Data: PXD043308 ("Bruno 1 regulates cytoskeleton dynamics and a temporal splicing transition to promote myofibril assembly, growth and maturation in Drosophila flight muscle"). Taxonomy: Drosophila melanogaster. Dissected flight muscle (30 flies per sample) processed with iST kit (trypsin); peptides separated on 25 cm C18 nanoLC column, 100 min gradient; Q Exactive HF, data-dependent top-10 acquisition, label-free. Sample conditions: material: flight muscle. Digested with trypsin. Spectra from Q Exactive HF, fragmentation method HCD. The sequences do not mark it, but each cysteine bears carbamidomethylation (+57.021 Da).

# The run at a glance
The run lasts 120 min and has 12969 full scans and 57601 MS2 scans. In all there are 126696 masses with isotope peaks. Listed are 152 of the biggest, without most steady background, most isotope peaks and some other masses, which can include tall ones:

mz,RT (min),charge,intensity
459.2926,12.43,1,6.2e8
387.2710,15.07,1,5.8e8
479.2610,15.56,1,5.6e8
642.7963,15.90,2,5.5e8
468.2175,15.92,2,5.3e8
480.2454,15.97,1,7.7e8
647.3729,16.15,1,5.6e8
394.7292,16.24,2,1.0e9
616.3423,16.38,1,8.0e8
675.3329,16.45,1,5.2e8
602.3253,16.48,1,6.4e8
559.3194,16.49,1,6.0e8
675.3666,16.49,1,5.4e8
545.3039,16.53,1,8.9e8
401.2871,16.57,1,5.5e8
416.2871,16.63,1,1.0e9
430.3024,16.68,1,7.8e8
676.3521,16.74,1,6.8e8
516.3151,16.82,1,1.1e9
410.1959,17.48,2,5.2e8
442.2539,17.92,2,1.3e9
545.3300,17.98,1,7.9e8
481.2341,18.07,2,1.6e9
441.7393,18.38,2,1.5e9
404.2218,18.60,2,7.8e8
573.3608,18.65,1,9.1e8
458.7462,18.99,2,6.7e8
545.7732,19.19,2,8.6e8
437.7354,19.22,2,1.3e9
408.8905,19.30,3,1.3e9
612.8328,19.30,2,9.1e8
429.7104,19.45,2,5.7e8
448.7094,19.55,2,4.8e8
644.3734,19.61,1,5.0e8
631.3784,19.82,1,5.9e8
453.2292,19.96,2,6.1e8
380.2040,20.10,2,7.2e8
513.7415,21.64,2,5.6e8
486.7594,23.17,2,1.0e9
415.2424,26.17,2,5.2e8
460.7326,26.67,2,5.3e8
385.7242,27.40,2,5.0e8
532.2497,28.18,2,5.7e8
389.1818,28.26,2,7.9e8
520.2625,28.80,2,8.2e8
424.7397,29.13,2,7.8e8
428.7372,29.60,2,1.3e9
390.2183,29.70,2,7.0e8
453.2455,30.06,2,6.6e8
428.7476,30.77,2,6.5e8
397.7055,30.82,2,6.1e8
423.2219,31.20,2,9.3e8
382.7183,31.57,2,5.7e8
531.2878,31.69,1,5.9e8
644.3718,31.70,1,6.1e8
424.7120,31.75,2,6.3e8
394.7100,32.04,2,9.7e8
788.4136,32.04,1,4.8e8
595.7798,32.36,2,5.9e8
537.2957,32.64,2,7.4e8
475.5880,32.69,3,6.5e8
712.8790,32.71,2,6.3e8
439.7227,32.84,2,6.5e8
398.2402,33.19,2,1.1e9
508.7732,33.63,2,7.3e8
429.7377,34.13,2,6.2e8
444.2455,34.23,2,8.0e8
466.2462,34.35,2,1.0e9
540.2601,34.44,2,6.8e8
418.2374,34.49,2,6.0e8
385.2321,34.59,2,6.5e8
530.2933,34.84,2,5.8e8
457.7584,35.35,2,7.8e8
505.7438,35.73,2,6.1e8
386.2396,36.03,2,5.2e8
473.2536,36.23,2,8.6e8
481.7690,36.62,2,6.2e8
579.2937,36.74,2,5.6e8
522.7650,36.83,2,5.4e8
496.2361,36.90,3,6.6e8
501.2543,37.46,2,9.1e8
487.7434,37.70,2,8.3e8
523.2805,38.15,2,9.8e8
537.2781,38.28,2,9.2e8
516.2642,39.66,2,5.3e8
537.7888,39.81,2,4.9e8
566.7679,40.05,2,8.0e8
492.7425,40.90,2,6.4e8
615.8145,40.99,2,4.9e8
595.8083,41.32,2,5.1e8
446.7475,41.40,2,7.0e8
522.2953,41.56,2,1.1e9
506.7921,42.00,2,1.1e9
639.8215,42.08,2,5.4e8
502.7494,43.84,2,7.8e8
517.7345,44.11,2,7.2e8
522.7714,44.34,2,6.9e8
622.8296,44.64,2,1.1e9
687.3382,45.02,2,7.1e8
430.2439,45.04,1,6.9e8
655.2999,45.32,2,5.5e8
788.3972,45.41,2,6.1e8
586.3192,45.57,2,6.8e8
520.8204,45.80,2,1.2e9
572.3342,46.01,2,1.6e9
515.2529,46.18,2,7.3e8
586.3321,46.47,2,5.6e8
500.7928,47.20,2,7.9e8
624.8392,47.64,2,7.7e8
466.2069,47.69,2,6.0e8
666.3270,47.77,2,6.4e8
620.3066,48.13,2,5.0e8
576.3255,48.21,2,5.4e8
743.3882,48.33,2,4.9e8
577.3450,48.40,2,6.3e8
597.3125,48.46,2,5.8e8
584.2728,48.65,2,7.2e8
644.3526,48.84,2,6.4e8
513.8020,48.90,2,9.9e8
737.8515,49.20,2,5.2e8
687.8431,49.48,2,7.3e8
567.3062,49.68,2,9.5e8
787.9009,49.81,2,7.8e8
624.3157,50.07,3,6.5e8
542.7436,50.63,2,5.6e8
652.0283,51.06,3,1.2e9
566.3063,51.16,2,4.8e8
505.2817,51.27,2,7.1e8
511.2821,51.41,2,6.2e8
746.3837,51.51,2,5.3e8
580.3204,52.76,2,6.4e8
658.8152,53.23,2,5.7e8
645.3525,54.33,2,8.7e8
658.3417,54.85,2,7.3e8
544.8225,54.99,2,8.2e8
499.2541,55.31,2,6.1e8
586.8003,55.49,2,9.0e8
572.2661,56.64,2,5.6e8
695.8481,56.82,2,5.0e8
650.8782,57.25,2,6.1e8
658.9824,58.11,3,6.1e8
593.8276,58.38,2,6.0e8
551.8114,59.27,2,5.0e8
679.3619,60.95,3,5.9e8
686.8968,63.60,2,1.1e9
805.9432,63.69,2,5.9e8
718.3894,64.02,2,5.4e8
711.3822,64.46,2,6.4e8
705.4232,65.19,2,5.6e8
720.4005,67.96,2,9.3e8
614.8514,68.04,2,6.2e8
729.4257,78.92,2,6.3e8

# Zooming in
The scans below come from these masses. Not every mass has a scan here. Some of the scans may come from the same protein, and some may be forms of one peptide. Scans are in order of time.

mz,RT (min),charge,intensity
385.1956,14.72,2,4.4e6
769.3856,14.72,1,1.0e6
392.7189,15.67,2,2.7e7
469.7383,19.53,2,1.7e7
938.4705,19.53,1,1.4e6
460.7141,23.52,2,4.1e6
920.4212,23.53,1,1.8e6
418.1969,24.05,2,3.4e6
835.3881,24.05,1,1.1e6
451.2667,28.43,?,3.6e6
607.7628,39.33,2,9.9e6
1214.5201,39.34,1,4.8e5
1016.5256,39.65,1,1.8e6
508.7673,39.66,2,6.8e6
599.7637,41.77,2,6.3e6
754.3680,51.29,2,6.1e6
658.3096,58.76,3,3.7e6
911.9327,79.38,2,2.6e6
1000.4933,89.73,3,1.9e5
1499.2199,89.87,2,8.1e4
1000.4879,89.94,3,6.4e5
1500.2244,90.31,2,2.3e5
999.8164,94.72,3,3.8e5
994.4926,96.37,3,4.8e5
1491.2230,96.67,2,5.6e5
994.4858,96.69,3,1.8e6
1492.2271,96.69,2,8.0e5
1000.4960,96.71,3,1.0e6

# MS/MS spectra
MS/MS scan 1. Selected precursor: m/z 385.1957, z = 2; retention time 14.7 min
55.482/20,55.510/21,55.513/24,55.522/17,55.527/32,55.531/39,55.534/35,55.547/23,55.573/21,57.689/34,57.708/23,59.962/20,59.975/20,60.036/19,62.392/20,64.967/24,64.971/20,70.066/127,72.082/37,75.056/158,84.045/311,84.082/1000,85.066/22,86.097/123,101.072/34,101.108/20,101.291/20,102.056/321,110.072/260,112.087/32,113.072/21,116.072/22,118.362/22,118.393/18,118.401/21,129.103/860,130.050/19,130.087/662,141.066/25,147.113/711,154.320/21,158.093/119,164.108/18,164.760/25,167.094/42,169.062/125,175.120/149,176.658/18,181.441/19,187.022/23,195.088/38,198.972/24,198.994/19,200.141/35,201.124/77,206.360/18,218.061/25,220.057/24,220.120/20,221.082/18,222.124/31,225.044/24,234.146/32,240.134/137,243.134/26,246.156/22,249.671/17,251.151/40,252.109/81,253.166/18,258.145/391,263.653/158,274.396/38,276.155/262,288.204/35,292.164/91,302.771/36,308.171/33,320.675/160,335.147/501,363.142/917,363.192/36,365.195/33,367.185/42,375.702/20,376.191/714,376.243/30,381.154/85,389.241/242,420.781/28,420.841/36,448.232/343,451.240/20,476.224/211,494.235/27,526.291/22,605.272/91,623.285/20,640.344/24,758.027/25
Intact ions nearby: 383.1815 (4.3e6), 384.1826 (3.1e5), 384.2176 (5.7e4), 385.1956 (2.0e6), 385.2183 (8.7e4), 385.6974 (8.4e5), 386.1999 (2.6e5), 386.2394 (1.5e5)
Fragment assignments:
m/z 147.11: y1 +K
m/z 276.16: y2 +E
m/z 389.24: y3 +I
m/z 526.29: y4 +H
m/z 263.65: y4++
m/z 292.16: y5++ +G
m/z 640.34: y6 +G
m/z 320.68: y6++
m/z 381.15: b4
m/z 494.24: b5 +I
m/z 623.29: b6 +E
m/z 129.10: y1-H2O
m/z 130.09: y1-NH3
m/z 258.15: y2-H2O
m/z 169.06: b2-H2O
m/z 363.14: b4-H2O
m/z 476.22: b5-H2O
m/z 605.27: b6-H2O
m/z 102.06: a1
m/z 376.19: p-H2O++
m/z 167.09: internal GH-CO
m/z 195.09: internal GH
m/z 243.13: internal IE
m/z 251.15: internal HI
m/z 252.11: internal GGH
m/z 308.17: internal GHI
m/z 365.20: internal GGHI
m/z 84.05: immonium E-H2O
m/z 84.08: immonium K-NH3
m/z 86.10: immonium L/I
m/z 101.11: immonium K
m/z 110.07: immonium H
Rank 1: EGGHIEK
Posterior probability: 99%
Source protein: Protein disulfide-isomerase (Pdi, P54399)

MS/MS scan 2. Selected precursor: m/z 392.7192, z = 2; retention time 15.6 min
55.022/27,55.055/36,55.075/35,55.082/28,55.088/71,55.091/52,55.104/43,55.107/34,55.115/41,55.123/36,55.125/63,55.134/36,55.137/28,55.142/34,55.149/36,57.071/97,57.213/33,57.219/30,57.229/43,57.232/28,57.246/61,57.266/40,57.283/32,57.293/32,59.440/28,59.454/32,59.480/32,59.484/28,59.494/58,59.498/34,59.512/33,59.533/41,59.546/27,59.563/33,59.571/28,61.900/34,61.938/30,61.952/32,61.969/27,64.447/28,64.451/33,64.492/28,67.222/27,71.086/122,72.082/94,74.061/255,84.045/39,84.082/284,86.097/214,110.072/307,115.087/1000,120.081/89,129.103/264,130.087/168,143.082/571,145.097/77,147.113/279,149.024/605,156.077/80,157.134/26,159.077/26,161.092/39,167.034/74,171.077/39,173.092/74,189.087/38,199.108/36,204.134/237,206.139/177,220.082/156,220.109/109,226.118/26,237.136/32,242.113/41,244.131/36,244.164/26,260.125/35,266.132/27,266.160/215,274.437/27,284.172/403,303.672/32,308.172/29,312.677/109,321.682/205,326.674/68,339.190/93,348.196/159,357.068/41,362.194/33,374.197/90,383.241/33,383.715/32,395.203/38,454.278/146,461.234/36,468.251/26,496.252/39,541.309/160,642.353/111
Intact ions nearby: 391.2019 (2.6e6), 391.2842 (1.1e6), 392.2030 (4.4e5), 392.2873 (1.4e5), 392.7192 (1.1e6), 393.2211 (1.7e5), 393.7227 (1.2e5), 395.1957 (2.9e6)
Fragment assignments:
m/z 147.11: y1 +K
m/z 284.17: y2 +H
m/z 383.24: y3 +V
m/z 454.28: y4 +A
m/z 541.31: y5 +S
m/z 642.35: y6 +T
m/z 321.68: y6++
m/z 143.08: b2 +AA
m/z 244.13: b3 +T
m/z 129.10: y1-H2O
m/z 130.09: y1-NH3
m/z 266.16: y2-H2O
m/z 312.68: y6-H2O++
m/z 348.20: y7-H2O++
m/z 226.12: b3-H2O
m/z 115.09: a2
m/z 383.72: p-H2O++
m/z 145.10: internal AT-CO
m/z 159.08: internal SA
m/z 161.09: internal TS-CO
m/z 171.08: internal TS-H2O
m/z 173.09: internal AT
m/z 189.09: internal TS
m/z 237.14: internal VH
m/z 242.11: internal ATS-H2O
m/z 260.13: internal ATS
m/z 308.17: internal AVH
m/z 395.20: internal SAVH
m/z 72.08: immonium V
m/z 74.06: immonium T
m/z 84.08: immonium K-NH3
m/z 110.07: immonium H
Rank 1: AATSAVHK
Posterior probability: 99%
Source protein: FI06453p (CT35755, A1ZAI8)

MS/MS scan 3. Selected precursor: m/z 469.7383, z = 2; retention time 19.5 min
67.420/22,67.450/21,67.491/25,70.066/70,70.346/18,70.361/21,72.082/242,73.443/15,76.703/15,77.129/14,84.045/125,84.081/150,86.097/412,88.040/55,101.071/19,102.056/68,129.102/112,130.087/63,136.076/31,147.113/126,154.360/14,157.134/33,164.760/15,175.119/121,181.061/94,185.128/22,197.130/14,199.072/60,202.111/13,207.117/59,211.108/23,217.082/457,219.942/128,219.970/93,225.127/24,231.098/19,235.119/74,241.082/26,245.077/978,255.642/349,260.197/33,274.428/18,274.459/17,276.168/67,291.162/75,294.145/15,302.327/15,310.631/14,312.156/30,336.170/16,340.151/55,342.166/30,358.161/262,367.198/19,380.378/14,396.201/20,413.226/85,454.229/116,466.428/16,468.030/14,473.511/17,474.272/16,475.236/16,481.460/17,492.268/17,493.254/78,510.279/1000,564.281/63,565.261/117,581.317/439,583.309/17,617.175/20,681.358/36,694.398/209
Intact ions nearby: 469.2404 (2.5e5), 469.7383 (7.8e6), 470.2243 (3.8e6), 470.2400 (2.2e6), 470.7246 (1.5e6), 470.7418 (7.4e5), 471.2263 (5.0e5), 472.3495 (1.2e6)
Fragment assignments:
m/z 175.12: y1 +R
m/z 276.17: y2 +T
m/z 413.23: y3 +H
m/z 510.28: y4 +P
m/z 255.64: y4++
m/z 581.32: y5 +A
m/z 291.16: y5++
m/z 694.40: y6 +L
m/z 245.08: b2 +DE
m/z 358.16: b3 +L
m/z 396.20: y3-NH3
m/z 492.27: y4-H2O
m/z 493.25: y4-NH3
m/z 340.15: b3-H2O
m/z 88.04: a1
m/z 217.08: a2
m/z 157.13: internal LA-CO
m/z 185.13: internal LA
m/z 235.12: internal PH
m/z 70.07: immonium P
m/z 84.05: immonium E-H2O
m/z 86.10: immonium L/I
m/z 102.06: immonium E
Rank 1: DELAPHTR
Posterior probability: 99%
Source protein: FI06453p (CT35755, A1ZAI8)

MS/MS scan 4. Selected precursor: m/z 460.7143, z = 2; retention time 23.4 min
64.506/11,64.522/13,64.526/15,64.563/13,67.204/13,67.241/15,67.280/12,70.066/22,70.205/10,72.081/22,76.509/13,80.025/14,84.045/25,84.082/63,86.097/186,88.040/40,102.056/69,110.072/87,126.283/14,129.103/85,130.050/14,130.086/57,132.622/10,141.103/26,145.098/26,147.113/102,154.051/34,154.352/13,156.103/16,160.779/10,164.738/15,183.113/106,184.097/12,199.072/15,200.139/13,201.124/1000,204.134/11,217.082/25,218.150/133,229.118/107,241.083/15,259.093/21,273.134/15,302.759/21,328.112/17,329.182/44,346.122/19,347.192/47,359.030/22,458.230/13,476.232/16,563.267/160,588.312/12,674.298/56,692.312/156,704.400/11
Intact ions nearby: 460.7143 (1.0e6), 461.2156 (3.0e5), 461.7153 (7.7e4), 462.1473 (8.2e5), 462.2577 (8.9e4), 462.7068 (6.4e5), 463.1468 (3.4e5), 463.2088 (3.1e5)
Fragment assignments:
m/z 147.11: y1 +K
m/z 218.15: y2 +A
m/z 347.19: y3 +E
m/z 476.23: y4 +E
m/z 563.27: y5 +S
m/z 692.31: y6 +E
m/z 229.12: b2 +DL
m/z 129.10: y1-H2O
m/z 130.09: y1-NH3
m/z 200.14: y2-H2O
m/z 329.18: y3-H2O
m/z 458.23: y4-H2O
m/z 273.13: y5-H2O++
m/z 674.30: y6-H2O
m/z 88.04: a1
m/z 201.12: a2
m/z 199.07: internal ES-H2O
m/z 217.08: internal ES
m/z 241.08: internal EE-H2O
m/z 259.09: internal EE
m/z 328.11: internal ESE-H2O
m/z 346.12: internal ESE
m/z 84.05: immonium E-H2O
m/z 84.08: immonium K-NH3
m/z 86.10: immonium L/I
m/z 102.06: immonium E
Rank 1: DLESEEAK
Posterior probability: 99%
Source protein: Protein disulfide-isomerase (Pdi, P54399)

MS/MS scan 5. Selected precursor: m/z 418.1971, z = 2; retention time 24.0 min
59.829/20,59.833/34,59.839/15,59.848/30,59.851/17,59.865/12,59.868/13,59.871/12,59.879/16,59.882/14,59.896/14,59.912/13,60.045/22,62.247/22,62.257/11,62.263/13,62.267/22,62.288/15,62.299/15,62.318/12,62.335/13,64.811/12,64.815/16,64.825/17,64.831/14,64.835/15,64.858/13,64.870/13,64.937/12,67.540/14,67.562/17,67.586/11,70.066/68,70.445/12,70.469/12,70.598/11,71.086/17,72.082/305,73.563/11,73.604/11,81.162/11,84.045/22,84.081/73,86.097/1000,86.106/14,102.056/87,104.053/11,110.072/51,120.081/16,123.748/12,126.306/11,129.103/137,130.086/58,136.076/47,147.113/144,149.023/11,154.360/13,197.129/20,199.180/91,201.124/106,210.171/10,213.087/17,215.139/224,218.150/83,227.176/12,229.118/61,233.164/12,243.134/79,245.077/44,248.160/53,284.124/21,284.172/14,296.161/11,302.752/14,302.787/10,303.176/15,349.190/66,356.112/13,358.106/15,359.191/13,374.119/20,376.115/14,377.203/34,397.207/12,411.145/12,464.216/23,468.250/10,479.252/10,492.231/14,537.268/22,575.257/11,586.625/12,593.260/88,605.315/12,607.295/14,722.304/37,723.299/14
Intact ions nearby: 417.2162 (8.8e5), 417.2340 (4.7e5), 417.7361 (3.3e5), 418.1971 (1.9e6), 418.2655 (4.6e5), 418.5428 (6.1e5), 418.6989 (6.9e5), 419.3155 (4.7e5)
Fragment assignments:
m/z 147.11: y1 +K
m/z 218.15: y2 +A
m/z 349.19: y3 +M
m/z 464.22: y4 +D
m/z 593.26: y5 +E
m/z 722.30: y6 +E
m/z 243.13: b2 +LE
m/z 129.10: y1-H2O
m/z 130.09: y1-NH3
m/z 201.12: y2-NH3
m/z 215.14: a2
m/z 245.08: internal ED
m/z 356.11: internal EED-H2O
m/z 358.11: internal EDM-H2O
m/z 374.12: internal EED
m/z 376.12: internal EDM
m/z 84.05: immonium E-H2O
m/z 84.08: immonium K-NH3
m/z 86.10: immonium L/I
m/z 102.06: immonium E
m/z 104.05: immonium M
Rank 1: LEEDMAK
Posterior probability: 99%
Source protein: Protein disulfide-isomerase (Pdi, P54399)

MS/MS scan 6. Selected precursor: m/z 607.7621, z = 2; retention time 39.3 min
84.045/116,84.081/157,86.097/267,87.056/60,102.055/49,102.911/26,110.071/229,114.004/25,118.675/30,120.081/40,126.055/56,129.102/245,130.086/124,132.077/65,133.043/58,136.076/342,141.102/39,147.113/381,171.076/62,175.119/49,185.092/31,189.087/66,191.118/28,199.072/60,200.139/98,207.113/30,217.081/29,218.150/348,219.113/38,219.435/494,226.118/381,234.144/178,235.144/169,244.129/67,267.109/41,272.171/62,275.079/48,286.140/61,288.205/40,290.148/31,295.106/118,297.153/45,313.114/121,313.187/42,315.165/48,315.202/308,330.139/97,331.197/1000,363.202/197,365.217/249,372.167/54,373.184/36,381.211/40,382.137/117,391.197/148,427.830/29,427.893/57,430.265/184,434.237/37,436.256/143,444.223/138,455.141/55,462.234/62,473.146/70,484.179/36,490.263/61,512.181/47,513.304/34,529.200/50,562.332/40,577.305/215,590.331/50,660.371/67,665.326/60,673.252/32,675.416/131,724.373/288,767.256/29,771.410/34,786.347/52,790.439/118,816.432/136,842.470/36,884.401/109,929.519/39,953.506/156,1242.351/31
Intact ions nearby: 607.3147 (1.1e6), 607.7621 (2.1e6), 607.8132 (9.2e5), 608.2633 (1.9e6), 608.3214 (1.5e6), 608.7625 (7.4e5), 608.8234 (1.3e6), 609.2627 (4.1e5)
Fragment assignments:
m/z 147.11: y1 +K
m/z 234.14: y2 +S
m/z 331.20: y3 +P
m/z 430.27: y4 +V
m/z 577.31: y5 +M(ox)
m/z 724.37: y6 +F
m/z 884.40: y7 +C
m/z 217.08: b2 +ES
m/z 129.10: y1-H2O
m/z 130.09: y1-NH3
m/z 313.19: y3-H2O
m/z 513.30: y5-CH4SO
m/z 660.37: y6-CH4SO
m/z 199.07: b2-H2O
m/z 313.11: b3-H2O
m/z 473.15: b4-H2O
m/z 767.26: b6-H2O
m/z 102.06: a1
m/z 189.09: a2
m/z 455.14: internal CFM(ox)
m/z 84.05: immonium E-H2O
m/z 84.08: immonium K-NH3
m/z 87.06: immonium N
m/z 120.08: immonium F
m/z 133.04: immonium C(cam)
Rank 1: ESNCFM(ox)VPSK
Posterior probability: 99%
Source protein: FI06453p (CT35755, A1ZAI8)

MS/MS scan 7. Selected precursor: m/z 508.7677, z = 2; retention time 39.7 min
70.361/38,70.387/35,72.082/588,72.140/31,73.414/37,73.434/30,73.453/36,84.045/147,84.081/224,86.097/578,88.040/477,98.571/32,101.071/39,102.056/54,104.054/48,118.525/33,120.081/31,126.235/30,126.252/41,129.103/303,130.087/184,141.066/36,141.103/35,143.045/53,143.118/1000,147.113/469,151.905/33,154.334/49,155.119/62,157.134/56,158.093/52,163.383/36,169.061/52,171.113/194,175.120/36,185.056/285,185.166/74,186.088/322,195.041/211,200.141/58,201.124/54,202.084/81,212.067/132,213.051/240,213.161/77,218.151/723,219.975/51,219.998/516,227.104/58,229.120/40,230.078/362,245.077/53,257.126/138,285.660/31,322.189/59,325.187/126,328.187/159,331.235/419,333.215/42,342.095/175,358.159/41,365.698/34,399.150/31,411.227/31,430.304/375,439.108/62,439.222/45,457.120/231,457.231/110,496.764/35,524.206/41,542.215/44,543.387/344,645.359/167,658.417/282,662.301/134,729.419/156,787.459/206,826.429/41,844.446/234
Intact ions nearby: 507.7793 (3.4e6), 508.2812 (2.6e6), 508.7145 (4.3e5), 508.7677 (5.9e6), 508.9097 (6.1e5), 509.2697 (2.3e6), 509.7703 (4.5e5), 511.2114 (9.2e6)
Fragment assignments:
m/z 147.11: y1 +K
m/z 218.15: y2 +A
m/z 331.24: y3 +I
m/z 430.30: y4 +V
m/z 543.39: y5 +I
m/z 658.42: y6 +D
m/z 787.46: y7 +E
m/z 230.08: b2 +DN
m/z 129.10: y1-H2O
m/z 130.09: y1-NH3
m/z 200.14: y2-H2O
m/z 201.12: y2-NH3
m/z 212.07: b2-H2O
m/z 213.05: b2-NH3
m/z 342.10: b3-NH3
m/z 457.12: b4-NH3
m/z 88.04: a1
m/z 202.08: a2
m/z 185.17: internal IV-CO
m/z 213.16: internal IV
m/z 229.12: internal DI
m/z 245.08: internal ED
m/z 328.19: internal DIV
m/z 358.16: internal EDI
m/z 457.23: internal EDIV
m/z 72.08: immonium V
m/z 84.05: immonium E-H2O
m/z 84.08: immonium K-NH3
m/z 86.10: immonium L/I
m/z 102.06: immonium E
Rank 1: DNEDIVIAK
Posterior probability: 99%
Source protein: Protein disulfide-isomerase (Pdi, P54399)

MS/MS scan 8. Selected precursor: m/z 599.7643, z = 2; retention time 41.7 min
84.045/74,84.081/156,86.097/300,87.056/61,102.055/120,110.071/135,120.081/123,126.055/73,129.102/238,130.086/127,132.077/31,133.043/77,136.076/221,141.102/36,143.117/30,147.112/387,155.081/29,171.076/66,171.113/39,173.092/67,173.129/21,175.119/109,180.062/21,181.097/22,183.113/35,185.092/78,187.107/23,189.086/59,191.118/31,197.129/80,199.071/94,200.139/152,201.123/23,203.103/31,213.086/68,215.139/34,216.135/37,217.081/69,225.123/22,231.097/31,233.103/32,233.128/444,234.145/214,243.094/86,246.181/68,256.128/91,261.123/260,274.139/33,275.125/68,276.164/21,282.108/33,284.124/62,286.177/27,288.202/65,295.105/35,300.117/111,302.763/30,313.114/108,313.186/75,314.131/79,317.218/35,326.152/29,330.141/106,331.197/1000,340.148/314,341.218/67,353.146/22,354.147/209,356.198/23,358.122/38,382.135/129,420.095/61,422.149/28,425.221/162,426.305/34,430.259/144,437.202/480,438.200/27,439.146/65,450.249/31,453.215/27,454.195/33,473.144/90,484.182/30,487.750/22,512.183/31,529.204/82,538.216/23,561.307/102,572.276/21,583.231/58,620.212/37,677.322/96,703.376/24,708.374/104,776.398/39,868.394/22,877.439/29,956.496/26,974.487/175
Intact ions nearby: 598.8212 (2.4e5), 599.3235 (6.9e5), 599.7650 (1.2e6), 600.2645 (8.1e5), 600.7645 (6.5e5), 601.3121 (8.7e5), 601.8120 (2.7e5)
Compared with scan 6, the neutral mass is about 16.00 Da lighter. Recurring here: that scan's b2, y1, y2, y3 and y4. Moved by the same mass: that scan's y5 to 561.31, y6 to 708.37, y7 to 868.39.
Fragment assignments:
m/z 147.11: y1 +K
m/z 234.15: y2 +S
m/z 331.20: y3 +P
m/z 430.26: y4 +V
m/z 561.31: y5 +M
m/z 708.37: y6 +F
m/z 868.39: y7 +C
m/z 217.08: b2 +ES
m/z 129.10: y1-H2O
m/z 130.09: y1-NH3
m/z 216.14: y2-H2O
m/z 313.19: y3-H2O
m/z 199.07: b2-H2O
m/z 313.11: b3-H2O
m/z 473.14: b4-H2O
m/z 620.21: b5-H2O
m/z 102.06: a1
m/z 189.09: a2
m/z 422.15: internal NCF
m/z 439.15: internal CFM
m/z 538.22: internal CFMV
m/z 84.05: immonium E-H2O
m/z 84.08: immonium K-NH3
m/z 87.06: immonium N
m/z 120.08: immonium F
m/z 133.04: immonium C(cam)
Rank 1: ESNCFMVPSK
Posterior probability: 99%
Source protein: FI06453p (CT35755, A1ZAI8)

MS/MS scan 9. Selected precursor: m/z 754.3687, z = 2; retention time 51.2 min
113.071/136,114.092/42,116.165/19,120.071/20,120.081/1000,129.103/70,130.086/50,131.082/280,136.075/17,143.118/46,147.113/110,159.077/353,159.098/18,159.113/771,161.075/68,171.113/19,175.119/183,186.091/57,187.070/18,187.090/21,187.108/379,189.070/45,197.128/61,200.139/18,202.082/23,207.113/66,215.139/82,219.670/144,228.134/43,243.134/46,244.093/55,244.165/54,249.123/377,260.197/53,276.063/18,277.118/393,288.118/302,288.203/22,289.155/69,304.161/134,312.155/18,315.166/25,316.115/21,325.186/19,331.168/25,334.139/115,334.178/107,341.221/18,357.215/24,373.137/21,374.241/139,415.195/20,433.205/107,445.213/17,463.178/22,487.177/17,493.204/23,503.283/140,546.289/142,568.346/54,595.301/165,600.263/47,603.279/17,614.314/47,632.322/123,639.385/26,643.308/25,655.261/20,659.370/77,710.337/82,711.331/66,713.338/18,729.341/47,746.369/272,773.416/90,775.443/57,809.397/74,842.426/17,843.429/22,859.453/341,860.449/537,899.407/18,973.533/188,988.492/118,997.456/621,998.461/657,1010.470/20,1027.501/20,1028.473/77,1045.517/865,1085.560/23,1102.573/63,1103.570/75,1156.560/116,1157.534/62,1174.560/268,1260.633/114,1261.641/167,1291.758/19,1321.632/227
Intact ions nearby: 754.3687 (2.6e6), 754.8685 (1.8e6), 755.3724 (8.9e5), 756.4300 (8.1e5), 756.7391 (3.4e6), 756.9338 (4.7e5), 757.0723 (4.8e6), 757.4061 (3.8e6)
Fragment assignments:
m/z 147.11: y1 +K
m/z 260.20: y2 +L
m/z 374.24: y3 +N
m/z 503.28: y4 +E
m/z 632.32: y5 +E
m/z 746.37: y6 +N
m/z 859.45: y7 +L
m/z 988.49: y8 +E
m/z 1045.52: y9 +G
m/z 1174.56: y10 +E
m/z 1321.63: y11 +F
m/z 187.11: b2 +SV
m/z 334.18: b3 +F
m/z 129.10: y1-H2O
m/z 130.09: y1-NH3
m/z 357.22: y3-NH3
m/z 614.31: y5-H2O
m/z 729.34: y6-NH3
m/z 842.43: y7-NH3
m/z 1027.50: y9-H2O
m/z 1157.53: y10-NH3
m/z 445.21: b4-H2O
m/z 159.11: a2
m/z 159.08: internal EG-CO
m/z 187.07: internal EG
m/z 200.14: internal LN-CO
m/z 215.14: internal EL-CO
m/z 228.13: internal LN
m/z 243.13: internal EL
m/z 244.09: internal NE
m/z 249.12: internal FE-CO
m/z 277.12: internal FE
m/z 316.12: internal EGE
m/z 334.14: internal FEG
m/z 373.14: internal NEE
m/z 433.21: internal VFEG
m/z 487.18: internal NEEN
m/z 120.08: immonium F
Rank 1: SVFEGELNEENLK
Posterior probability: 99%
Source protein: Protein disulfide-isomerase (Pdi, P54399)

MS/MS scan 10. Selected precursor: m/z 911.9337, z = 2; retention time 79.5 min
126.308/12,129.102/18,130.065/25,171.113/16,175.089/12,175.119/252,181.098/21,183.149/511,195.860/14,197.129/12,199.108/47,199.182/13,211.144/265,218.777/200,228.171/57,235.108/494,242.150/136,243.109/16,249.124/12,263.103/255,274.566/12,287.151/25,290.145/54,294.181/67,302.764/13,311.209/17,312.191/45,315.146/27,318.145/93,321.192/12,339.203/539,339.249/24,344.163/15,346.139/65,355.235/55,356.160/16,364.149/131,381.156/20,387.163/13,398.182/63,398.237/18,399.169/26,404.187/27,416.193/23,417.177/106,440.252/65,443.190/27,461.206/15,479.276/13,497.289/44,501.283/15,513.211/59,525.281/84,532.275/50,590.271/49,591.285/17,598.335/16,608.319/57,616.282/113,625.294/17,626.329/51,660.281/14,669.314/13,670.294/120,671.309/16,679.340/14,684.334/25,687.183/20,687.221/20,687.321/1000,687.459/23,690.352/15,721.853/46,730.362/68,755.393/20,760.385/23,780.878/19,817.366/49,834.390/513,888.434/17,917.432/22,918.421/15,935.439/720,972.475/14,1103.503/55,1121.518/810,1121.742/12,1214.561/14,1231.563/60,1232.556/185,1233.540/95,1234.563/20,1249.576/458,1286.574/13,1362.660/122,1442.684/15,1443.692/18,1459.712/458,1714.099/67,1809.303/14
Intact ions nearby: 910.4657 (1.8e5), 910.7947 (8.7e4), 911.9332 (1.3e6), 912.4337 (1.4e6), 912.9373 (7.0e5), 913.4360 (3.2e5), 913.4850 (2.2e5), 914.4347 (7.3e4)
Fragment assignments:
m/z 175.12: y1 +R
m/z 290.15: y2 +D
m/z 404.19: y3 +N
m/z 590.27: y4 +W
m/z 687.32: y5 +P
m/z 834.39: y6 +F
m/z 935.44: y7 +T
m/z 1121.52: y8 +W
m/z 1249.58: y9 +Q
m/z 625.29: y9++
m/z 1362.66: y10 +I
m/z 1459.71: y11 +P
m/z 730.36: y11++
m/z 780.88: y12++ +T
m/z 263.10: b2 +DF
m/z 364.15: b3 +T
m/z 461.21: b4 +P
m/z 888.43: b7 +IQW
m/z 387.16: y3-NH3
m/z 669.31: y5-H2O
m/z 670.29: y5-NH3
m/z 817.37: y6-NH3
m/z 917.43: y7-H2O
m/z 918.42: y7-NH3
m/z 1103.50: y8-H2O
m/z 1231.56: y9-H2O
m/z 1232.56: y9-NH3
m/z 616.28: y9-H2O++
m/z 1442.68: y11-NH3
m/z 721.85: y11-NH3++
m/z 346.14: b3-H2O
m/z 443.19: b4-H2O
m/z 684.33: b6-H2O
m/z 235.11: a2
m/z 171.11: internal TP-CO
m/z 181.10: internal TP-H2O
m/z 183.15: internal PI-CO
m/z 199.11: internal TP
m/z 211.14: internal PI
m/z 242.15: internal IQ
m/z 249.12: internal FT
m/z 287.15: internal QW-CO
m/z 294.18: internal TPI-H2O
m/z 312.19: internal TPI
m/z 315.15: internal QW
m/z 339.20: internal PIQ
m/z 398.18: internal PWN
m/z 416.19: internal QWT
m/z 440.25: internal TPIQ
m/z 513.21: internal PWND
m/z 525.28: internal PIQW
m/z 626.33: internal PIQWT
m/z 1443.69: y11-NH3 isotope
Rank 1: DFTPIQWTFPWNDR
Posterior probability: 99%
Source protein: FI06453p (CT35755, A1ZAI8)

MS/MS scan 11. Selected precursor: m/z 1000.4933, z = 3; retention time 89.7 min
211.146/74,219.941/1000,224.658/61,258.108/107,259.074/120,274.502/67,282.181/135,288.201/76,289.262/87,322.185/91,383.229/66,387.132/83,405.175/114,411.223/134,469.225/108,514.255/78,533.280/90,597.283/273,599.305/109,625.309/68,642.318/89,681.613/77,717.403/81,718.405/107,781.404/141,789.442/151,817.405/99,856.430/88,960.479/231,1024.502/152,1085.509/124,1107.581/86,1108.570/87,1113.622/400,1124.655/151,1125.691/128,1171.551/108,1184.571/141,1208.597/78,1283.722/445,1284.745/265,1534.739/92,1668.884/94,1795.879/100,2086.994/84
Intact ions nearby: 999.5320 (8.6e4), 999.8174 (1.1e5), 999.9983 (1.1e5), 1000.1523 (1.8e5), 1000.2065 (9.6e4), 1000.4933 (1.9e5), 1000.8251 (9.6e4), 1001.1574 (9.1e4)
Fragment assignments:
m/z 322.19: y2 +FR
m/z 469.23: y3 +M(ox)
m/z 597.28: y4 +Q
m/z 781.40: y6 +AL
m/z 1024.50: y8 +NE
m/z 1171.55: y9 +F
m/z 514.26: b5
m/z 856.43: b8 +TQI
m/z 1085.51: b10 +ND
m/z 1184.57: b11 +V
m/z 533.28: y4-CH4SO
m/z 717.40: y6-CH4SO
m/z 1795.88: y15-H2O
m/z 282.18: internal PAL
m/z 411.22: internal PALE
m/z 718.41: y6-CH4SO isotope
Rank 1: VGDEITQINDVPALEMTFNEALQM(ox)FR selected as M+2
Posterior probability: 90%
Source protein: FI06453p (CT35755, A1ZAI8)

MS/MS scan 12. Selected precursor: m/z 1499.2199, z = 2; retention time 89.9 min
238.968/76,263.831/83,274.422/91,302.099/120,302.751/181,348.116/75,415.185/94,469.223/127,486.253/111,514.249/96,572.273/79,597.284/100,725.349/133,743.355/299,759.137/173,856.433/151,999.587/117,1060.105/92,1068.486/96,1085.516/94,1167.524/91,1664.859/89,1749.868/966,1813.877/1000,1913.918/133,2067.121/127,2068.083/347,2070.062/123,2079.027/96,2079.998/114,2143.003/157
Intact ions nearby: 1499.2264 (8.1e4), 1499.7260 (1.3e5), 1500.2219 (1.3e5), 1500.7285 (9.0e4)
Fragment assignments:
m/z 469.22: y3 +M(ox)FR
m/z 597.28: y4 +Q
m/z 1813.88: y15
m/z 514.25: b5
m/z 743.36: b7 +TQ
m/z 856.43: b8 +I
m/z 1085.52: b10 +ND
m/z 1749.87: y15-CH4SO
m/z 725.35: b7-H2O
m/z 1068.49: b10-NH3
m/z 486.25: a5
m/z 302.10: internal GDE
m/z 415.19: internal GDEI
Rank 1: VGDEITQINDVPALEMTFNEALQM(ox)FR
Posterior probability: 85%
Source protein: FI06453p (CT35755, A1ZAI8)

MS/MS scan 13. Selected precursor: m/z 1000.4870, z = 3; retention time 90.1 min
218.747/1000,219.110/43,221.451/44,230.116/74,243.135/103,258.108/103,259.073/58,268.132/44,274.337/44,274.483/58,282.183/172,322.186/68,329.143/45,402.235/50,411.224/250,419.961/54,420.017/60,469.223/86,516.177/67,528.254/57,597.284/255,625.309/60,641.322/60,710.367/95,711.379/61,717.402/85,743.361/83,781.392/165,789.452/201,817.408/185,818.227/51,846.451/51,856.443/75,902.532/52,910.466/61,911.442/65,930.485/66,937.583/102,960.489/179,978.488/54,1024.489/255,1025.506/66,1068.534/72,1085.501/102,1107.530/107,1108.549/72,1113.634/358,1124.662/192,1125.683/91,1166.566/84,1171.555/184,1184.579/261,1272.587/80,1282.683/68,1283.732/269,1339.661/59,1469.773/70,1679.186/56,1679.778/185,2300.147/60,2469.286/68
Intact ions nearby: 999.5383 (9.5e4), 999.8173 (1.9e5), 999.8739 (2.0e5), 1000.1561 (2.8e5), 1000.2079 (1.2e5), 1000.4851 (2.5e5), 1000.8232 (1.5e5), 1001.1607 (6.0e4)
Fragment assignments:
m/z 322.19: y2 +FR
m/z 469.22: y3 +M(ox)
m/z 597.28: y4 +Q
m/z 710.37: y5 +L
m/z 781.39: y6 +A
m/z 1024.49: y8 +NE
m/z 1171.56: y9 +F
m/z 1272.59: y10 +T
m/z 743.36: b7
m/z 856.44: b8 +I
m/z 1085.50: b10 +ND
m/z 1184.58: b11 +V
m/z 717.40: y6-CH4SO
m/z 846.45: y7-CH4SO
m/z 960.49: y8-CH4SO
m/z 1166.57: b11-H2O
m/z 978.49: p-CH4SO+++
m/z 282.18: internal PAL
m/z 411.22: internal PALE
Rank 1: VGDEITQINDVPALEMTFNEALQM(ox)FR selected as M+2
Posterior probability: 90%
Source protein: FI06453p (CT35755, A1ZAI8)

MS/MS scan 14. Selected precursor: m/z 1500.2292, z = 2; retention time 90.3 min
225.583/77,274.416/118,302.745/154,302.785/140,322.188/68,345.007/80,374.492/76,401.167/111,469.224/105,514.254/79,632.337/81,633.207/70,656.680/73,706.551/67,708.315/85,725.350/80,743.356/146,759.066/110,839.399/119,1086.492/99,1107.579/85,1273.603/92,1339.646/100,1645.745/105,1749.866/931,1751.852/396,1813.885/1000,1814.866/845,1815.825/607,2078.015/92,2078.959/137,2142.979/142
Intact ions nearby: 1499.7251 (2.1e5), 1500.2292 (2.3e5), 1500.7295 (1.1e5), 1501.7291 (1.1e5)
Fragment assignments:
m/z 322.19: y2 +FR
m/z 469.22: y3 +M(ox)
m/z 1645.75: y13
m/z 1813.89: y15 +PA
m/z 2142.98: y18 +N(deam)DV
m/z 401.17: b4
m/z 514.25: b5 +I
m/z 743.36: b7 +TQ
m/z 1086.49: b10 +IN(deam)D
m/z 1339.65: y11-CH4SO
m/z 1749.87: y15-CH4SO
m/z 725.35: b7-H2O
m/z 839.40: b8-NH3
Rank 1: VGDEITQIN(deam)DVPALEMTFNEALQM(ox)FR selected as M+1
Posterior probability: 40%
Competing matches: VGDEITQINDVPALEMTFN(deam)EALQM(ox)FR selected as M+1 25%; VGDEITQINDVPALEMTFNEALQM(ox)FR selected as M+2 10%; VGDEITQINDVPALEMTFNEALQ(deam)M(ox)FR selected as M+1 10%
The extra dalton could be deamidation or an isotope peak.
Source protein: FI06453p (CT35755, A1ZAI8)

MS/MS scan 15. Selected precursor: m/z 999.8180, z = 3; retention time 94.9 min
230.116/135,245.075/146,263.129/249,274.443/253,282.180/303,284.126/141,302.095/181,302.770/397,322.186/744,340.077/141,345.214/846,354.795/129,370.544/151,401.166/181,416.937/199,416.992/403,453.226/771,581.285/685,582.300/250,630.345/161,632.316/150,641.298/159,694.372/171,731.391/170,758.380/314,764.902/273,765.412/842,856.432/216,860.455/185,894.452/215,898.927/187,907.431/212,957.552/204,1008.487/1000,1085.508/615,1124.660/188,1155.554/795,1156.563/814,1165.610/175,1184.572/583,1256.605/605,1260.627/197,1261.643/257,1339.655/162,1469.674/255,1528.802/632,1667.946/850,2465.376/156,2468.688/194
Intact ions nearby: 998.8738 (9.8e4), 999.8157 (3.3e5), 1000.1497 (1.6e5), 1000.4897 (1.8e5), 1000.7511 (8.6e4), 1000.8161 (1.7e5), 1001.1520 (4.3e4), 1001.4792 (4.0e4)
Fragment assignments:
m/z 322.19: y2 +FR
m/z 453.23: y3 +M
m/z 581.29: y4 +Q
m/z 694.37: y5 +L
m/z 765.41: y6 +A
m/z 894.45: y7 +E
m/z 1008.49: y8 +N
m/z 1155.55: y9 +F
m/z 1256.61: y10 +T
m/z 907.43: y15++
m/z 401.17: b4
m/z 856.43: b8
m/z 1085.51: b10 +ND
m/z 1184.57: b11 +V
m/z 898.93: y15-NH3++
m/z 245.08: internal DE
m/z 282.18: internal PAL
m/z 302.10: internal GDE
m/z 1156.56: y9 isotope
Rank 1: VGDEITQINDVPALEM(ox)TFNEALQMFR
Posterior probability: 99%
Source protein: FI06453p (CT35755, A1ZAI8)

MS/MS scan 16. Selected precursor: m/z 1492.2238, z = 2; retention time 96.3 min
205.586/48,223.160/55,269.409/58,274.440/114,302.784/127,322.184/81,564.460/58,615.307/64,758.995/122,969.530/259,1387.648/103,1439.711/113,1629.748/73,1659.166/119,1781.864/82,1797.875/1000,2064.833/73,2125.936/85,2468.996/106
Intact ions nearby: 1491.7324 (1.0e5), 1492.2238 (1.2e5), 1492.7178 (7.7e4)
Fragment assignments:
m/z 322.18: y2 +FR
m/z 1387.65: y11
m/z 1629.75: y13 +LE
m/z 1797.88: y15 +PA
m/z 615.31: b6
Rank 1: VGDEITQINDVPALEMTFNEALQMFR selected as M+2
Posterior probability: 45%
Competing matches: VGDEITQIN(deam)DVPALEMTFNEALQMFR selected as M+1 10%
The extra dalton could be deamidation or an isotope peak.
Source protein: FI06453p (CT35755, A1ZAI8), if the peptide is right

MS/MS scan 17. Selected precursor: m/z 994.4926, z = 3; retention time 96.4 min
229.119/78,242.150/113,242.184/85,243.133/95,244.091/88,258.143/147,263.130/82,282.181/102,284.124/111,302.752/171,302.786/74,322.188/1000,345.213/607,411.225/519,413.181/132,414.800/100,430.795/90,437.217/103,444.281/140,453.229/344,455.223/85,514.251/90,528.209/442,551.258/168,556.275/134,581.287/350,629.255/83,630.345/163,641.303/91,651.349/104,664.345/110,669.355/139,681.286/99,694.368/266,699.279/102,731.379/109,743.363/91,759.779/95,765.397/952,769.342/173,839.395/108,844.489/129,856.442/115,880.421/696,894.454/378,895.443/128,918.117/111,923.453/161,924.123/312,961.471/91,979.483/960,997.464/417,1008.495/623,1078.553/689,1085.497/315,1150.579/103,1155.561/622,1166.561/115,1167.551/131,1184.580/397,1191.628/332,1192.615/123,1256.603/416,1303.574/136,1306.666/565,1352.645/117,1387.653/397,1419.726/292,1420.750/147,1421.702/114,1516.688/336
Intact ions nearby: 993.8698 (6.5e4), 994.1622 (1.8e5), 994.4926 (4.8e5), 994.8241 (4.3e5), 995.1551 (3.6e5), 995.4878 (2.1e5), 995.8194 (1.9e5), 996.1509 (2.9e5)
Compared with scan 12, this peptide measures about 15.97 Da lighter. Recurring here: scan 12's b5, b7 and b8.
Fragment assignments:
m/z 322.19: y2 +FR
m/z 453.23: y3 +M
m/z 581.29: y4 +Q
m/z 694.37: y5 +L
m/z 894.45: y7 +EA
m/z 1008.50: y8 +N
m/z 1155.56: y9 +F
m/z 1256.60: y10 +T
m/z 1387.65: y11 +M
m/z 1516.69: y12 +E
m/z 514.25: b5
m/z 743.36: b7 +TQ
m/z 856.44: b8 +I
m/z 1184.58: b11 +NDV
m/z 1166.56: b11-H2O
m/z 1167.55: b11-NH3
m/z 242.15: internal QI
m/z 243.13: internal EI
m/z 244.09: internal NE
m/z 282.18: internal PAL
m/z 411.23: internal PALE
Rank 1: VGDEITQINDVPALEMTFNEALQMFR
Posterior probability: 90%
Source protein: FI06453p (CT35755, A1ZAI8)

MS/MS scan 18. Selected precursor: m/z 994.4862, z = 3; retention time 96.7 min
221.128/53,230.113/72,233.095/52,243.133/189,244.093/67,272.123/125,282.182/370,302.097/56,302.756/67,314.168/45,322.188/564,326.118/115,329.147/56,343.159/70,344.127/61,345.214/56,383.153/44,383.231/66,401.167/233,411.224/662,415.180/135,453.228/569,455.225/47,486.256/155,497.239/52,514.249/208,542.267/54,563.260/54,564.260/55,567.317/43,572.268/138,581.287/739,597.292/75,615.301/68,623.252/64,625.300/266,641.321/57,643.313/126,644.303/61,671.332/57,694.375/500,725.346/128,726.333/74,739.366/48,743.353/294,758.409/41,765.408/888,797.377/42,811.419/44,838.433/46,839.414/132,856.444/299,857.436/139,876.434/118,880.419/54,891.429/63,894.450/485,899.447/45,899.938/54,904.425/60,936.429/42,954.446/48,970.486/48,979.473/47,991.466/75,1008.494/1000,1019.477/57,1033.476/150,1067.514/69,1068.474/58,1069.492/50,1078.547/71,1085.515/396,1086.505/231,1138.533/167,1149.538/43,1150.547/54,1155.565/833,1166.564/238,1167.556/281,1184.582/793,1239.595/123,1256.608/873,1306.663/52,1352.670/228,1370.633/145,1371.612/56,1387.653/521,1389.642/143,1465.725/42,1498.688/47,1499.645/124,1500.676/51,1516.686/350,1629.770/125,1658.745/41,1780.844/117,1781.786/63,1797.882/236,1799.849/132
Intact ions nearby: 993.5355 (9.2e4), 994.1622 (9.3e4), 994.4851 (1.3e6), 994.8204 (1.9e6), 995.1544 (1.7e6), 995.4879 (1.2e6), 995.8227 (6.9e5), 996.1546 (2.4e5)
The same precursor as scan 17 and at about the same time. Recurring here: scan 17's y4, y5, y7, y8, y9, y10, y11 and y12.
Fragment assignments:
m/z 322.19: y2 +FR
m/z 453.23: y3 +M
m/z 581.29: y4 +Q
m/z 694.38: y5 +L
m/z 765.41: y6 +A
m/z 894.45: y7 +E
m/z 1008.49: y8 +N
m/z 1155.57: y9 +F
m/z 1256.61: y10 +T
m/z 1387.65: y11 +M
m/z 1516.69: y12 +E
m/z 1629.77: y13 +L
m/z 1797.88: y15 +PA
m/z 899.45: y15++
m/z 272.12: b3 +VGD
m/z 401.17: b4 +E
m/z 514.25: b5 +I
m/z 615.30: b6 +T
m/z 743.35: b7 +Q
m/z 856.44: b8 +I
m/z 970.49: b9 +N
m/z 1085.52: b10 +D
m/z 1184.58: b11 +V
m/z 1352.67: b13 +PA
m/z 564.26: y4-NH3
m/z 876.43: y7-H2O
m/z 991.47: y8-NH3
m/z 1138.53: y9-NH3
m/z 1239.60: y10-NH3
m/z 1370.63: y11-NH3
m/z 1498.69: y12-H2O
m/z 1780.84: y15-NH3
m/z 383.15: b4-H2O
m/z 597.29: b6-H2O
m/z 725.35: b7-H2O
m/z 726.33: b7-NH3
m/z 838.43: b8-H2O
m/z 839.41: b8-NH3
m/z 1067.51: b10-H2O
m/z 1068.47: b10-NH3
m/z 1166.56: b11-H2O
m/z 1167.56: b11-NH3
m/z 486.26: a5
m/z 230.11: internal TQ
m/z 233.10: internal MT
m/z 243.13: internal EI
m/z 244.09: internal NE
m/z 282.18: internal PAL
m/z 302.10: internal GDE
m/z 329.15: internal NDV
m/z 343.16: internal IND
m/z 411.22: internal PALE
m/z 415.18: internal GDEI
m/z 542.27: internal PALEM
m/z 643.31: internal PALEMT
Rank 1: VGDEITQINDVPALEMTFNEALQMFR
Posterior probability: 99%
Source protein: FI06453p (CT35755, A1ZAI8)

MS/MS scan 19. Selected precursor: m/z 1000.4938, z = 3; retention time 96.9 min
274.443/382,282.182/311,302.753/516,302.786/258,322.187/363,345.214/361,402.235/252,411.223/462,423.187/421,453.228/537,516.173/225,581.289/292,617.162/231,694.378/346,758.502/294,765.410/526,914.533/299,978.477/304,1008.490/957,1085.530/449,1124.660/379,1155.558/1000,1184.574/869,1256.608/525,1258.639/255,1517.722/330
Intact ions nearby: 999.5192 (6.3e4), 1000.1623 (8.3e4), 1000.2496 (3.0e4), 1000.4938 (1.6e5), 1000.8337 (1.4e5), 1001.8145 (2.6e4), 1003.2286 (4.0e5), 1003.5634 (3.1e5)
Fragment assignments:
m/z 322.19: y2 +FR
m/z 453.23: y3 +M
m/z 581.29: y4 +Q
m/z 694.38: y5 +L
m/z 765.41: y6 +A
m/z 1008.49: y8 +NE
m/z 1155.56: y9 +F
m/z 1256.61: y10 +T
m/z 1085.53: b10
m/z 1184.57: b11 +V
m/z 978.48: p-CH4SO+++
m/z 282.18: internal PAL
m/z 411.22: internal PALE
Rank 1: VGDEITQINDVPALEM(ox)TFNEALQMFR selected as M+2
Posterior probability: 90%
Source protein: FI06453p (CT35755, A1ZAI8)

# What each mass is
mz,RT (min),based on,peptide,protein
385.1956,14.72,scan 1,EGGHIEK,Pdi
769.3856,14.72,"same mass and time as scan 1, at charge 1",EGGHIEK,Pdi
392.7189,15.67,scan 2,AATSAVHK,FI06453p (A1ZAI8)
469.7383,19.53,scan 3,DELAPHTR,FI06453p (A1ZAI8)
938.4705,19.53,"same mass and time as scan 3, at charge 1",DELAPHTR,FI06453p (A1ZAI8)
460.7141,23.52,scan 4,DLESEEAK,Pdi
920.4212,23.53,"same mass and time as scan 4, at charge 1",DLESEEAK,Pdi
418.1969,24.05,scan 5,LEEDMAK,Pdi
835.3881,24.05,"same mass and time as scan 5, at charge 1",LEEDMAK,Pdi
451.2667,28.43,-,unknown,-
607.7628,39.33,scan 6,ESNCFM(ox)VPSK,FI06453p (A1ZAI8)
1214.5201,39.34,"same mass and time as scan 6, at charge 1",ESNCFM(ox)VPSK,FI06453p (A1ZAI8)
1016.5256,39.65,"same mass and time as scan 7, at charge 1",DNEDIVIAK,Pdi
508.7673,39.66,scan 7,DNEDIVIAK,Pdi
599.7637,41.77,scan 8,ESNCFMVPSK,FI06453p (A1ZAI8)
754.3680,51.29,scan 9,SVFEGELNEENLK,Pdi
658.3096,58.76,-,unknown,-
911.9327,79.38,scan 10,DFTPIQWTFPWNDR,FI06453p (A1ZAI8)
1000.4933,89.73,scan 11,VGDEITQINDVPALEMTFNEALQM(ox)FR selected as M+2,FI06453p (A1ZAI8)
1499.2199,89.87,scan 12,VGDEITQINDVPALEMTFNEALQM(ox)FR,FI06453p (A1ZAI8)
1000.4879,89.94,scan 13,VGDEITQINDVPALEMTFNEALQM(ox)FR selected as M+2,FI06453p (A1ZAI8)
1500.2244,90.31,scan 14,VGDEITQIN(deam)DVPALEMTFNEALQM(ox)FR selected as M+1 (uncertain),FI06453p (A1ZAI8)
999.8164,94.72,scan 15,VGDEITQINDVPALEM(ox)TFNEALQMFR,FI06453p (A1ZAI8)
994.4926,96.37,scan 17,VGDEITQINDVPALEMTFNEALQMFR,FI06453p (A1ZAI8)
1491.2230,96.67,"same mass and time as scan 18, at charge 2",VGDEITQINDVPALEMTFNEALQMFR,FI06453p (A1ZAI8)
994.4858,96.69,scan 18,VGDEITQINDVPALEMTFNEALQMFR,FI06453p (A1ZAI8)
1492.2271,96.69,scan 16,VGDEITQINDVPALEMTFNEALQMFR selected as M+2 (only a guess),"FI06453p (A1ZAI8), if the peptide is right"
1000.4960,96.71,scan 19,VGDEITQINDVPALEM(ox)TFNEALQMFR selected as M+2,FI06453p (A1ZAI8)

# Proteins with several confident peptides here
- Scans 1, 4, 5, 7 and 9: 5 peptides of Protein disulfide-isomerase (Pdi, P54399). These scans cover residues 163-170, 214-226, 264-270, 320-326 and 416-424 of its 496 residues.
- Scans 2, 3, 6, 8, 10, 11, 12, 13, 14, 15, 17, 18 and 19: 5 peptides of FI06453p (CT35755, A1ZAI8). These scans cover residues 75-100, 137-150, 157-166, 176-183 and 185-192 of its 222 residues. Scan 16 may belong here too.